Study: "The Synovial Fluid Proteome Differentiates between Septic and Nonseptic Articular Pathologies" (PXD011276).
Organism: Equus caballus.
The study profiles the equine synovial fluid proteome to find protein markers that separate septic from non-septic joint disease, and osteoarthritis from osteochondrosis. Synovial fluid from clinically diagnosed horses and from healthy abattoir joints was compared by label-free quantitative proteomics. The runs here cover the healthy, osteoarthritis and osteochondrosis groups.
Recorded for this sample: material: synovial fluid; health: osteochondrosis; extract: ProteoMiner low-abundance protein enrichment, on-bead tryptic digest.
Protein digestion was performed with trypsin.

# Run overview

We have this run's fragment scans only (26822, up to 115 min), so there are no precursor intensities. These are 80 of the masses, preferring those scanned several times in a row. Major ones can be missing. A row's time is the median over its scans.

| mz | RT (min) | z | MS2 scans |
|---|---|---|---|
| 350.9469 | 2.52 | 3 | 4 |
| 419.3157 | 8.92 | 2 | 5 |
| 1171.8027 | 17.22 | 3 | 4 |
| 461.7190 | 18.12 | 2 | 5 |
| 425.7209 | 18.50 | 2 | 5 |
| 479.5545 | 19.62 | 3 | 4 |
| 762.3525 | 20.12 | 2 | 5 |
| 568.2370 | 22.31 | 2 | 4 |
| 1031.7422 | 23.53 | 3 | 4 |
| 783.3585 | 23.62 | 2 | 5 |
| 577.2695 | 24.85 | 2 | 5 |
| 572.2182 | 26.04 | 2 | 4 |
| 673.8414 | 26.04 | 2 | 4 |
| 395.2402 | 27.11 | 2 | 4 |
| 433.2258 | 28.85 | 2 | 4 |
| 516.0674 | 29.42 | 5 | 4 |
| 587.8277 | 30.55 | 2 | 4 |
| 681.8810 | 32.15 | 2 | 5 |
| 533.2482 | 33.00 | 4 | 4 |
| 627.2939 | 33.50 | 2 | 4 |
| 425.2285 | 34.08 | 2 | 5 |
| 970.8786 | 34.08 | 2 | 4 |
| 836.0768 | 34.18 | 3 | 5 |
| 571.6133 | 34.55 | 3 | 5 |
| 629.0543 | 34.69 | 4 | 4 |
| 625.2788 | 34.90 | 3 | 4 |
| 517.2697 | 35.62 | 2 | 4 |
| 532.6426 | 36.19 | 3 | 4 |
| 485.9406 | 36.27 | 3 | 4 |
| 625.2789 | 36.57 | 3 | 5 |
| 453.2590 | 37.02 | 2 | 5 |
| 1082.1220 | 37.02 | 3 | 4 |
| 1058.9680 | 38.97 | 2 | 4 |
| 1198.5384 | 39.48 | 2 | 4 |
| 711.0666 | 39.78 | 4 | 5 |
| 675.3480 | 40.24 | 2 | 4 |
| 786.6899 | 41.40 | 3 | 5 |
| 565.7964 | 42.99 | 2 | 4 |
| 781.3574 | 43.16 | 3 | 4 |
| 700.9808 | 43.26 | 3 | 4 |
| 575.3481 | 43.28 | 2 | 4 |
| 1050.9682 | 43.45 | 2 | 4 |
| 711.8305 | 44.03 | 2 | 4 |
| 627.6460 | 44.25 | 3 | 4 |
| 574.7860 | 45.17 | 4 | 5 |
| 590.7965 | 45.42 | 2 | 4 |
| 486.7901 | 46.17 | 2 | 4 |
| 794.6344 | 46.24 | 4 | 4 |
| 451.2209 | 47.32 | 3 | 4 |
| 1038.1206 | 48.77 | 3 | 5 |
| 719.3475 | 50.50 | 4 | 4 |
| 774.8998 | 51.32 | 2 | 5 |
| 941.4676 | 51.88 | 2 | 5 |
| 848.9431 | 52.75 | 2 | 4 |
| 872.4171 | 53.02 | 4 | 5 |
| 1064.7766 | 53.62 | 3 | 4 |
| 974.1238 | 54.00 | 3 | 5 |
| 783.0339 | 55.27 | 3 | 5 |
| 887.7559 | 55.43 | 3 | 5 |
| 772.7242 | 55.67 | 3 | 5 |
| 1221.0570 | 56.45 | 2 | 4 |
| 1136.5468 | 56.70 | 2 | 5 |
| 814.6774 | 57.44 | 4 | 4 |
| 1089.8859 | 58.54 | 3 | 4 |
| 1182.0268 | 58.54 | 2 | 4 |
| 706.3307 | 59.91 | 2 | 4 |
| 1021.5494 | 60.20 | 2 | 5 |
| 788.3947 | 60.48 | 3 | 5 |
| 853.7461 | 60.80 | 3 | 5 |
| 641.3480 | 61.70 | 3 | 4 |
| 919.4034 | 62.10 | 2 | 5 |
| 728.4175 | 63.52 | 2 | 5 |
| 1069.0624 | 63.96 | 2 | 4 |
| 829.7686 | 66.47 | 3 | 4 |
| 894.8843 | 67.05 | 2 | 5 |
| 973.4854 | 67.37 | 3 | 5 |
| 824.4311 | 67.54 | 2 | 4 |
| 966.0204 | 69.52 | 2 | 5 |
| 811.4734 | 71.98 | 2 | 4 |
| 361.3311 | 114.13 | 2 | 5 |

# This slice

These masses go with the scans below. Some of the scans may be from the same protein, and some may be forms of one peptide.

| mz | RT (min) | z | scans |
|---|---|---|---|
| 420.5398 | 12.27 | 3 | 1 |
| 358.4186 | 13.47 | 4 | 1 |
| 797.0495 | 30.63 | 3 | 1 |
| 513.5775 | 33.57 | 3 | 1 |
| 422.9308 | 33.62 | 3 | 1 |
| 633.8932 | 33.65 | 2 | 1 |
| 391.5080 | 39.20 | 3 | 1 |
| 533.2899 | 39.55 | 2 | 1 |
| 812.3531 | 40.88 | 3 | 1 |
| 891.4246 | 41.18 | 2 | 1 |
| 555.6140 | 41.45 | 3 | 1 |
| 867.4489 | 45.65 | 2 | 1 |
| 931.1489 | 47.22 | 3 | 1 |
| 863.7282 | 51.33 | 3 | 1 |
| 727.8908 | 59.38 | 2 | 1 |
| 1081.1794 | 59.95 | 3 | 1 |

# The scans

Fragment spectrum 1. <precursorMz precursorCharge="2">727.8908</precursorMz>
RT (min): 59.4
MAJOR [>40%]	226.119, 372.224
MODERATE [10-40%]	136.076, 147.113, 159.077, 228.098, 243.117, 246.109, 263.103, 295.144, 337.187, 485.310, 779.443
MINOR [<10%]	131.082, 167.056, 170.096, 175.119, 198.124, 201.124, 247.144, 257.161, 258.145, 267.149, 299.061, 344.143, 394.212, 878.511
Annotation: 147.113 -> y1 +K | 372.224 -> y3 +PQ | 485.310 -> y4 +L | 779.443 -> y6 +FF | 878.511 -> y7 +V | 159.077 -> b2 +TG | 246.109 -> b3 +S | 257.161 -> y2-H2O | 258.145 -> y2-NH3 | 228.098 -> b3-H2O | 131.082 -> a2 | 198.124 -> internal PQ-CO | 201.124 -> internal SI | 226.119 -> internal PQ | 247.144 -> internal VF | 267.149 -> internal FF-CO | 295.144 -> internal FF | 394.212 -> internal VFF
Assignment: TGSMSIVFFLPQK
Confidence in the match: almost certain
Protein: Serpin family F member 1 (SERPINF1, A0A9L0TIY3)

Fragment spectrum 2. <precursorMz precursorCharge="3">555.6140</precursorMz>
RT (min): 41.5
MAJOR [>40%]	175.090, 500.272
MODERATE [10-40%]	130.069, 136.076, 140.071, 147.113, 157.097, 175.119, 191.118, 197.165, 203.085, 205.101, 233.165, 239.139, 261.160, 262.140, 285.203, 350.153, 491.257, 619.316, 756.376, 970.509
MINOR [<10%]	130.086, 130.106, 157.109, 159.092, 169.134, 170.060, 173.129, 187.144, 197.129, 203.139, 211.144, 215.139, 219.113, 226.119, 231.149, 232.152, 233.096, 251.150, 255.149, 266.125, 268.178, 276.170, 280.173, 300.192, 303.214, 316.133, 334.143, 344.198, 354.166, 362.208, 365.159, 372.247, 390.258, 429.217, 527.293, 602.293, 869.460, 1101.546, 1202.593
Annotation: 175.119 -> y1 +R | 276.170 -> y2 +T | 491.257 -> y5 +GGT | 619.316 -> y6 +Q | 756.376 -> y7 +H | 869.460 -> y8 +L | 970.509 -> y9 +T | 1101.546 -> y10 +M | 1202.593 -> y11 +T | 203.085 -> b2 +MA | 350.153 -> b3 +F | 157.109 -> y1-H2O | 602.293 -> y6-NH3 | 175.090 -> a2 | 316.133 -> internal TMT-H2O | 334.143 -> internal TMT | 344.198 -> internal FLT-H2O | 362.208 -> internal FLT
Assignment: MAFLTMTLHQGGTTR
Confidence in the match: almost certain
Protein: Phosphatidylinositol-glycan-specific phospholipase D (GPLD1, A0A9L0RLW0)

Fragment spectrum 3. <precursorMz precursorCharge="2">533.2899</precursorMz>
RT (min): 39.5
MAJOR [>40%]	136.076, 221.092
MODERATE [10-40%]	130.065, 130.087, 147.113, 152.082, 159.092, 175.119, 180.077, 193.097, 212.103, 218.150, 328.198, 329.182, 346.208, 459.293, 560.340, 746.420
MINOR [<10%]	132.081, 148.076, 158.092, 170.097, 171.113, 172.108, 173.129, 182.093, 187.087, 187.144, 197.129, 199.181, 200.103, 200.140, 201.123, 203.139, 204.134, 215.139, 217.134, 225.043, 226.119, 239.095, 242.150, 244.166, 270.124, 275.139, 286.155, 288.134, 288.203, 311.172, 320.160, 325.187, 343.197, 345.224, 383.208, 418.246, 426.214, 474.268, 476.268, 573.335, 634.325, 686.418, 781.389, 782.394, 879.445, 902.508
Annotation: 147.113 -> y1 +K | 218.150 -> y2 +A | 346.208 -> y3 +Q | 459.293 -> y4 +I | 560.340 -> y5 +T | 746.420 -> y6 +W | 902.508 -> y8 +GV | 221.092 -> b2 +YG | 320.160 -> b3 +V | 130.087 -> y1-NH3 | 200.140 -> y2-H2O | 201.123 -> y2-NH3 | 328.198 -> y3-H2O | 329.182 -> y3-NH3 | 193.097 -> a2 | 172.108 -> internal QA-CO | 187.144 -> internal TI-CO | 197.129 -> internal TI-H2O | 200.103 -> internal QA | 215.139 -> internal TI | 242.150 -> internal IQ | 270.124 -> internal WT-H2O | 286.155 -> internal VW | 288.134 -> internal WT | 325.187 -> internal TIQ-H2O | 343.197 -> internal TIQ | 136.076 -> imm Y | 159.092 -> imm W
Assignment: YGVWTIQAK
Confidence in the match: almost certain
Protein: Complement C5 (C5, A0A9L0RMF3)

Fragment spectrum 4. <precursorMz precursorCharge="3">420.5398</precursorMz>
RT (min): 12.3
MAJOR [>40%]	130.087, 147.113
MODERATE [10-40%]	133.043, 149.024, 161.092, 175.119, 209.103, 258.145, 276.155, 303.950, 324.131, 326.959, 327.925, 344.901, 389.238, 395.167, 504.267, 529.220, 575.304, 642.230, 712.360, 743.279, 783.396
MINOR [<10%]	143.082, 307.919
Annotation: 147.113 -> y1 +K | 276.155 -> y2 +E | 389.238 -> y3 +L | 504.267 -> y4 +D | 575.304 -> y5 +A | 712.360 -> y6 +H | 783.396 -> y7 +A | 130.087 -> y1-NH3 | 258.145 -> y2-H2O | 209.103 -> internal AH | 324.131 -> internal HAD | 395.167 -> internal AHAD | 133.043 -> imm C(cam)
Assignment: KTSC(+57.02)AHADLEK
Confidence in the match: almost certain
Protein: Complement C5 (C5, A0A9L0RMF3)

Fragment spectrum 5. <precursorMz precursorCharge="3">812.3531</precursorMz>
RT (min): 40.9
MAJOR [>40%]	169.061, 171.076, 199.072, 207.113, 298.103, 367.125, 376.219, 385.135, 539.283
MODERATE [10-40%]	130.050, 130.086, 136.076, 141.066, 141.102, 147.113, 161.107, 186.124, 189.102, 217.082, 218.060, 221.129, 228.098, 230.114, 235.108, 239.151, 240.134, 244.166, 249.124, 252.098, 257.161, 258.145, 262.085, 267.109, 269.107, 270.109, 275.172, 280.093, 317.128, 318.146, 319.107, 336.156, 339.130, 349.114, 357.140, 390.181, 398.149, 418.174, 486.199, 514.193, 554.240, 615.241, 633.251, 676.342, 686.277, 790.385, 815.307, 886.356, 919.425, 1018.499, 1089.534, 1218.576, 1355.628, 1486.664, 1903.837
Annotation: 147.113 -> y1 +K | 633.251 -> y10++ | 130.086 -> y1-NH3 | 169.061 -> b2-H2O | 486.199 -> b5-H2O | 136.076 -> imm Y
Assignment: EGMVSIM(+15.99)SYRN(+0.98)ADYSYSMWK
Confidence in the match: less likely
Alternative assignments: EGMVSIM(+15.99)SYRNADYSYSMWK isolated at M+1 (less likely); EGMVSIMSYRNADYSYSM(+15.99)WK isolated at M+1 (less likely)
Protein: Complement C5 (C5, A0A9L0RMF3), if the peptide is right

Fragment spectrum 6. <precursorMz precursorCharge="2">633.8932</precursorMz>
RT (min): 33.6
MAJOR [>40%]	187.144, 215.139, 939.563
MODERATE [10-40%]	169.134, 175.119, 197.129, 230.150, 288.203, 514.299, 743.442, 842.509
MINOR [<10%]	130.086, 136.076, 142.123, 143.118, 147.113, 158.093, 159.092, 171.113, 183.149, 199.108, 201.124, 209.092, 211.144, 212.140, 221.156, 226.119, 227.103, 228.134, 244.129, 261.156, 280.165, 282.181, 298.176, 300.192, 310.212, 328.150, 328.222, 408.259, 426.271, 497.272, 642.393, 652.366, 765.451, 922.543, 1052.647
Annotation: 175.119 -> y1 +R | 288.203 -> y2 +I | 514.299 -> y4 +PE | 642.393 -> y5 +K | 743.442 -> y6 +T | 842.509 -> y7 +V | 939.563 -> y8 +P | 1052.647 -> y9 +L | 215.139 -> b2 +TL | 328.222 -> b3 +L | 158.093 -> y1-NH3 | 497.272 -> y4-NH3 | 922.543 -> y8-NH3 | 197.129 -> b2-H2O | 310.212 -> b3-H2O | 187.144 -> a2 | 183.149 -> internal LP-CO | 199.108 -> internal PE-CO | 201.124 -> internal VT | 209.092 -> internal PE-H2O | 211.144 -> internal LP | 212.140 -> internal TK-H2O | 227.103 -> internal PE | 230.150 -> internal TK | 280.165 -> internal PVT-H2O | 298.176 -> internal PVT | 426.271 -> internal PVTK | 652.366 -> internal PVTKPE
Assignment: TLLPVTKPEIR
Confidence in the match: almost certain
Protein: Complement C5 (C5, A0A9L0RMF3)

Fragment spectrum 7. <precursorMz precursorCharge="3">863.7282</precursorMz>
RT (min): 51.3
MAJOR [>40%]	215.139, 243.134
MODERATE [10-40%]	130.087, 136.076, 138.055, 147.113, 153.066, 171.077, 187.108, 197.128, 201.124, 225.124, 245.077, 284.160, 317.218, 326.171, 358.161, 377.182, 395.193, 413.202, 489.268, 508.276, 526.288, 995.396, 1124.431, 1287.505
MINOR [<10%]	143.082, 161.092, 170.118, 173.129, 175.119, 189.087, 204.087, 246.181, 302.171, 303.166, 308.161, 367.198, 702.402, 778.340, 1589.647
Annotation: 147.113 -> y1 +K | 246.181 -> y2 +V | 317.218 -> y3 +A | 489.268 -> y5 +GD | 778.340 -> y7 +C(+57.02)E | 995.396 -> y9 +GC(+57.02) | 1124.431 -> y10 +E | 1287.505 -> y11 +Y | 1589.647 -> y14 +SSK | 243.134 -> b2 +EL | 130.087 -> y1-NH3 | 225.124 -> b2-H2O | 326.171 -> b3-H2O | 413.202 -> b4-H2O | 526.288 -> b5-H2O | 215.139 -> a2 | 161.092 -> internal TS-CO | 171.077 -> internal TS-H2O | 173.129 -> internal SL-CO | 187.108 -> internal VS | 189.087 -> internal TS | 201.124 -> internal SL | 245.077 -> internal ED | 284.160 -> internal LTS-H2O | 302.171 -> internal LTS | 303.166 -> internal SSK | 358.161 -> internal LED | 136.076 -> imm Y
Assignment: ELTSLLEDVSSKYEGC(+57.02)C(+57.02)EGDAVK
Confidence in the match: highly likely
Protein: Afamin (AFM, F7B3I5)

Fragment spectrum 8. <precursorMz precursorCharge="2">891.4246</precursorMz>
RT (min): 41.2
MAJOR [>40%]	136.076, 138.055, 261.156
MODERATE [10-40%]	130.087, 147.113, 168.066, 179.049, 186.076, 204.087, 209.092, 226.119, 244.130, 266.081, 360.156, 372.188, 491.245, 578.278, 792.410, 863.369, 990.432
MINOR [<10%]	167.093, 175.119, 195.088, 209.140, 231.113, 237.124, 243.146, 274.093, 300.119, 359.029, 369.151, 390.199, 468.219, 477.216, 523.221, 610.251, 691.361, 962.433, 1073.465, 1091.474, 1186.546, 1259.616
Annotation: 147.113 -> y1 +K | 261.156 -> y2 +N | 390.199 -> y3 +E | 491.245 -> y4 +T | 578.278 -> y5 +S | 691.361 -> y6 +L | 792.410 -> y7 +T | 1259.616 -> y12 | 360.156 -> b3 +(-17.03)-QFT | 523.221 -> b4 +Y | 610.251 -> b5 +S | 990.432 -> b9 | 1091.474 -> b10 +T | 130.087 -> y1-NH3 | 243.146 -> y2-H2O | 244.130 -> y2-NH3 | 372.188 -> y3-H2O | 1073.465 -> b10-H2O | 1186.546 -> b11-H2O | 231.113 -> a2 | 962.433 -> a9 | 167.093 -> internal GH-CO | 195.088 -> internal GH | 369.151 -> internal SSGH | 136.076 -> imm Y
Assignment: (-17.03)-QFTYSSGHVTLSTENK
Confidence in the match: almost certain
Protein: Complement C5 (C5, A0A9L0RMF3)

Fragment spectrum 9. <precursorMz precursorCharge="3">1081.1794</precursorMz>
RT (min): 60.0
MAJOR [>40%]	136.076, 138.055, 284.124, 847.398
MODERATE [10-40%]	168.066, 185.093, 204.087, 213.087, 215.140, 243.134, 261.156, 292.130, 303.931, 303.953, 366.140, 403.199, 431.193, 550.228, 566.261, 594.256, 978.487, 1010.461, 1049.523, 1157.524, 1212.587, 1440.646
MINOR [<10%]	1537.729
Annotation: 261.156 -> y3 +GGK | 550.228 -> y5 +C(+57.02)E | 847.398 -> y8 +PSI | 1010.461 -> y9 +Y | 1157.524 -> y10 +F | 1440.646 -> y13 +PDA | 243.134 -> b2 +EL | 978.487 -> b8 | 1049.523 -> b9 +A | 1212.587 -> b10 +Y | 1537.729 -> b14-H2O | 215.140 -> a2 | 185.093 -> internal PS | 213.087 -> internal PD | 284.124 -> internal PDA | 292.130 -> internal YQ | 431.193 -> internal FPDA | 594.256 -> internal PDAFY | 136.076 -> imm Y
Assignment: ELLLEHQDAYQAGSVFPDAFYPSIC(+57.02)EGGK
Confidence in the match: highly likely
Protein: Phosphatidylinositol-glycan-specific phospholipase D (GPLD1, A0A9L0RLW0)

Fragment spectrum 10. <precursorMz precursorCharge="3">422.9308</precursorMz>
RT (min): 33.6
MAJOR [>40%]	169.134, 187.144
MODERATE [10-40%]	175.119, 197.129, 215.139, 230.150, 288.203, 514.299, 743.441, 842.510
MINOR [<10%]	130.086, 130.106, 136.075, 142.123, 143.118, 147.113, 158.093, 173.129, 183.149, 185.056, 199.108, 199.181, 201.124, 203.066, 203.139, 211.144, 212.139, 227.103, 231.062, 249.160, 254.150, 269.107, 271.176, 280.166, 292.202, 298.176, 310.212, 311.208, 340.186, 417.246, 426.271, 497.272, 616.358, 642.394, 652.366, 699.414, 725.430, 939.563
The same neutral mass as scan 6, in a different charge state and at about the same time. Recurring here: that scan's b2, y1, y2, y4, y5, y6, y7 and y8.
Annotation: 175.119 -> y1 +R | 288.203 -> y2 +I | 417.246 -> y3 +E | 514.299 -> y4 +P | 642.394 -> y5 +K | 743.441 -> y6 +T | 842.510 -> y7 +V | 939.563 -> y8 +P | 215.139 -> b2 +TL | 158.093 -> y1-NH3 | 271.176 -> y2-NH3 | 497.272 -> y4-NH3 | 725.430 -> y6-H2O | 197.129 -> b2-H2O | 310.212 -> b3-H2O | 187.144 -> a2 | 173.129 -> internal VT-CO | 183.149 -> internal LP-CO | 199.108 -> internal PE-CO | 201.124 -> internal VT | 211.144 -> internal LP | 212.139 -> internal TK-H2O | 227.103 -> internal PE | 230.150 -> internal TK | 280.166 -> internal PVT-H2O | 298.176 -> internal PVT | 340.186 -> internal PEI | 426.271 -> internal PVTK | 652.366 -> internal PVTKPE
Assignment: TLLPVTKPEIR
Confidence in the match: almost certain
Protein: Complement C5 (C5, A0A9L0RMF3)

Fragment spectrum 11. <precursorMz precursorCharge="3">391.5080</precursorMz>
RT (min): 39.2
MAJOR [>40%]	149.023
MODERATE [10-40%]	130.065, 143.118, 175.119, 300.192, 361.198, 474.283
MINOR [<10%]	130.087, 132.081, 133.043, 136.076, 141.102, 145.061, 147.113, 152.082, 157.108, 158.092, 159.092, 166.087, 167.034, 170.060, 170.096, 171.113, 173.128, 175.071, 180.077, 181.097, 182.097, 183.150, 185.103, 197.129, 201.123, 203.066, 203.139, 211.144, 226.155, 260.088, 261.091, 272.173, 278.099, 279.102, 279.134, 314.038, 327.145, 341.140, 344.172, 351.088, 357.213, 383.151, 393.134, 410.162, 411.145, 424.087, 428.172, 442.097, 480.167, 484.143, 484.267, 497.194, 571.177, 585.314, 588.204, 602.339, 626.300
Annotation: no assignments
Assignment: unassigned

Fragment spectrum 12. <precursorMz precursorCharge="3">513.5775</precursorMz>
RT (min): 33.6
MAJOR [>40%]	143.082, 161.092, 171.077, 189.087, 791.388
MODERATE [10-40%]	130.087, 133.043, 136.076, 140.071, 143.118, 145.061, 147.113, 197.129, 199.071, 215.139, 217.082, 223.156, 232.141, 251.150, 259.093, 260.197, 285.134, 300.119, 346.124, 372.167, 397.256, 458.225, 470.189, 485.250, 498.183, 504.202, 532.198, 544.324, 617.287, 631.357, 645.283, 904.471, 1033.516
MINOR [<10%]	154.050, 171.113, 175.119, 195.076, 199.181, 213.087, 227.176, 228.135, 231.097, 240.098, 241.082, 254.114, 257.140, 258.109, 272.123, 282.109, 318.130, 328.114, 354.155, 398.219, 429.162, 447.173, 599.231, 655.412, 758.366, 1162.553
Annotation: 147.113 -> y1 +K | 260.197 -> y2 +L | 397.256 -> y3 +H | 544.324 -> y4 +F | 631.357 -> y5 +S | 791.388 -> y6 +C(+57.02) | 904.471 -> y7 +I | 1033.516 -> y8 +E | 1162.553 -> y9 +E | 189.087 -> b2 +TS | 130.087 -> y1-NH3 | 171.077 -> b2-H2O | 272.123 -> b3-H2O | 161.092 -> a2 | 199.071 -> internal SE-H2O | 217.082 -> internal SE | 223.156 -> internal HL-CO | 231.097 -> internal EE-CO | 241.082 -> internal EE-H2O | 251.150 -> internal HL | 257.140 -> internal FH-CO | 259.093 -> internal EE | 285.134 -> internal FH | 300.119 -> internal TSE-H2O | 318.130 -> internal TSE | 328.114 -> internal SEE-H2O | 346.124 -> internal SEE | 354.155 -> internal SFH-H2O | 372.167 -> internal SFH | 398.219 -> internal FHL | 447.173 -> internal TSEE | 485.250 -> internal SFHL | 532.198 -> internal C(+57.02)SFH | 133.043 -> imm C(cam)
Assignment: TSTSEEIC(+57.02)SFHLK
Confidence in the match: almost certain
Protein: Complement C5 (C5, A0A9L0RMF3)

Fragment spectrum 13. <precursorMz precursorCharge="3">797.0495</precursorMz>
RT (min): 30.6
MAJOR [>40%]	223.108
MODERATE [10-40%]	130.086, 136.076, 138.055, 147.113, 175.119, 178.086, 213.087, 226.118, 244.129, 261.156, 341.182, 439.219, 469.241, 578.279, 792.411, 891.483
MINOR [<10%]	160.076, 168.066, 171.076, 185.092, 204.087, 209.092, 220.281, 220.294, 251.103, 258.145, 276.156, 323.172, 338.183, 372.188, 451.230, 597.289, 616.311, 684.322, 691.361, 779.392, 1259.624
Compared with scan 8, this peptide measures about 607.29 Da heavier. Recurring here: that scan's y1, y2, y5, y6, y7 and y12.
Annotation: 147.113 -> y1 +K | 261.156 -> y2 +N | 578.279 -> y5 +STE | 691.361 -> y6 +L | 792.411 -> y7 +T | 891.483 -> y8 +V | 1259.624 -> y12 | 251.103 -> b2 +SY | 130.086 -> y1-NH3 | 244.129 -> y2-NH3 | 372.188 -> y3-H2O | 223.108 -> a2 | 185.092 -> internal PD-CO | 213.087 -> internal PD | 338.183 -> internal HVT | 341.182 -> internal PDK | 469.241 -> internal PDKQ | 616.311 -> internal PDKQF | 136.076 -> imm Y
Assignment: SYPDKQFTYSSGHVTLSTENK
Confidence in the match: highly likely
Protein: Complement C5 (C5, A0A9L0RMF3)

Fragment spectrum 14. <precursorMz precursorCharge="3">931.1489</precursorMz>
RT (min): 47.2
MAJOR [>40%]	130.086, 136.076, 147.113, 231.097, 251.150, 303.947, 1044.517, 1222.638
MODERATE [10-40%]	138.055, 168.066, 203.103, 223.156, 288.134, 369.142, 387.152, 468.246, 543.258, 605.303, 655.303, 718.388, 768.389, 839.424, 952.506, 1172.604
Annotation: 147.113 -> y1 +K | 468.246 -> y4 +GTY | 605.303 -> y5 +H | 718.388 -> y6 +I | 1044.517 -> y9 +NPD | 1172.604 -> y10 +K | 231.097 -> b2 +TE | 655.303 -> b6 | 768.389 -> b7 +L | 839.424 -> b8 +A | 952.506 -> b9 +L | 130.086 -> y1-NH3 | 387.152 -> b4-H2O | 203.103 -> a2 | 223.156 -> internal IH-CO | 251.150 -> internal IH | 136.076 -> imm Y
Assignment: TESSIHLALYYDLIKNPDIHGTYK
Confidence in the match: highly likely
Protein: Serpin family F member 1 (SERPINF1, A0A9L0TIY3)

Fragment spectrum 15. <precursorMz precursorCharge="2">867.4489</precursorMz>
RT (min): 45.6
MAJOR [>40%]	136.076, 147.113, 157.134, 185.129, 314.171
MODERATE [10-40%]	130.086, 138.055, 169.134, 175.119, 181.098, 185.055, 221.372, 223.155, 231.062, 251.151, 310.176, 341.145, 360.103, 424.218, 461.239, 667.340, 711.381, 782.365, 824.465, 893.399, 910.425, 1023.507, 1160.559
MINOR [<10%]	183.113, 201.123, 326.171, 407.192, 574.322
Annotation: 147.113 -> y1 +K | 310.176 -> y2 +Y | 424.218 -> y3 +N | 667.340 -> y6 +GSV | 782.365 -> y7 +D | 910.425 -> y8 +Q | 1023.507 -> y9 +L | 1160.559 -> y10 +H | 185.129 -> b2 +AL | 314.171 -> b3 +E | 461.239 -> b4 +F | 574.322 -> b5 +L | 711.381 -> b6 +H | 824.465 -> b7 +L | 130.086 -> y1-NH3 | 407.192 -> y3-NH3 | 893.399 -> y8-NH3 | 157.134 -> a2 | 223.155 -> internal LH-CO | 251.151 -> internal LH | 136.076 -> imm Y
Assignment: ALEFLHLQDGSVNYK
Confidence in the match: almost certain
Protein: Phosphatidylinositol-glycan-specific phospholipase D (GPLD1, A0A9L0RLW0)

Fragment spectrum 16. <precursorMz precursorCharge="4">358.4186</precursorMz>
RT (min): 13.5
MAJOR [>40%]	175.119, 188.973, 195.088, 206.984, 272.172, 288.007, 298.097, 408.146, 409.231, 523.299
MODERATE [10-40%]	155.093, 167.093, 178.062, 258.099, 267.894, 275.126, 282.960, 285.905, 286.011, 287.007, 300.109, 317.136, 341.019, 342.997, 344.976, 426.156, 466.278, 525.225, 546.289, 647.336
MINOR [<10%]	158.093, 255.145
Annotation: 175.119 -> y1 +R | 272.172 -> y2 +P | 409.231 -> y3 +H | 546.289 -> y4 +H | 647.336 -> y5 +T | 298.097 -> b2 +HC(+57.02) | 426.156 -> b3 +Q | 525.225 -> b4 +V | 158.093 -> y1-NH3 | 255.145 -> y2-NH3 | 408.146 -> b3-H2O | 275.126 -> internal HH
Assignment: HC(+57.02)QVVC(+57.02)THHPR
Confidence in the match: almost certain
Protein: Coagulation factor XI (F11, F6T3E4)

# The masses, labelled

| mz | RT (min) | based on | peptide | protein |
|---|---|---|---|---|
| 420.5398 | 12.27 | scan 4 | KTSC(+57.02)AHADLEK | Complement C5 (A0A9L0RMF3) |
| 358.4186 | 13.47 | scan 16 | HC(+57.02)QVVC(+57.02)THHPR | F11 |
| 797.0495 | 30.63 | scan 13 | SYPDKQFTYSSGHVTLSTENK | Complement C5 (A0A9L0RMF3) |
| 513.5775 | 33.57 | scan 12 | TSTSEEIC(+57.02)SFHLK | Complement C5 (A0A9L0RMF3) |
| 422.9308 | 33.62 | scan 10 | TLLPVTKPEIR | Complement C5 (A0A9L0RMF3) |
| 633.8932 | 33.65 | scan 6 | TLLPVTKPEIR | Complement C5 (A0A9L0RMF3) |
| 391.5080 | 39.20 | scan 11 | unassigned | - |
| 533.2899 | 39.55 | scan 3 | YGVWTIQAK | Complement C5 (A0A9L0RMF3) |
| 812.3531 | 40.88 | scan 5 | EGMVSIM(+15.99)SYRN(+0.98)ADYSYSMWK (only a guess) | Complement C5 (A0A9L0RMF3), if the peptide is right |
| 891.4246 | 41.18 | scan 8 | (-17.03)-QFTYSSGHVTLSTENK | Complement C5 (A0A9L0RMF3) |
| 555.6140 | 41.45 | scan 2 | MAFLTMTLHQGGTTR | GPLD1 |
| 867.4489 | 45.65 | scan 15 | ALEFLHLQDGSVNYK | GPLD1 |
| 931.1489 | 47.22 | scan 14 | TESSIHLALYYDLIKNPDIHGTYK | SERPINF1 |
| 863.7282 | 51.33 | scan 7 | ELTSLLEDVSSKYEGC(+57.02)C(+57.02)EGDAVK | AFM |
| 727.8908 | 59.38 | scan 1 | TGSMSIVFFLPQK | SERPINF1 |
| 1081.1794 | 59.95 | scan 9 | ELLLEHQDAYQAGSVFPDAFYPSIC(+57.02)EGGK | GPLD1 |

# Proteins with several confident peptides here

- Scans 1 and 14: 2 peptides of Serpin family F member 1 (SERPINF1, A0A9L0TIY3). These scans cover residues 109-132 and 278-290 of its 426 residues.
- Scans 2, 9 and 15: 3 peptides of Phosphatidylinositol-glycan-specific phospholipase D (GPLD1, A0A9L0RLW0). These scans cover residues 43-86 and 687-701 of its 848 residues.
- Scans 3, 4, 6, 8, 10, 12 and 13: 6 peptides of Complement C5 (C5, A0A9L0RMF3). These scans cover residues 58-78, 196-204, 756-766, 1368-1380 and 1603-1613 of its 1679 residues. Scan 5 may belong here too.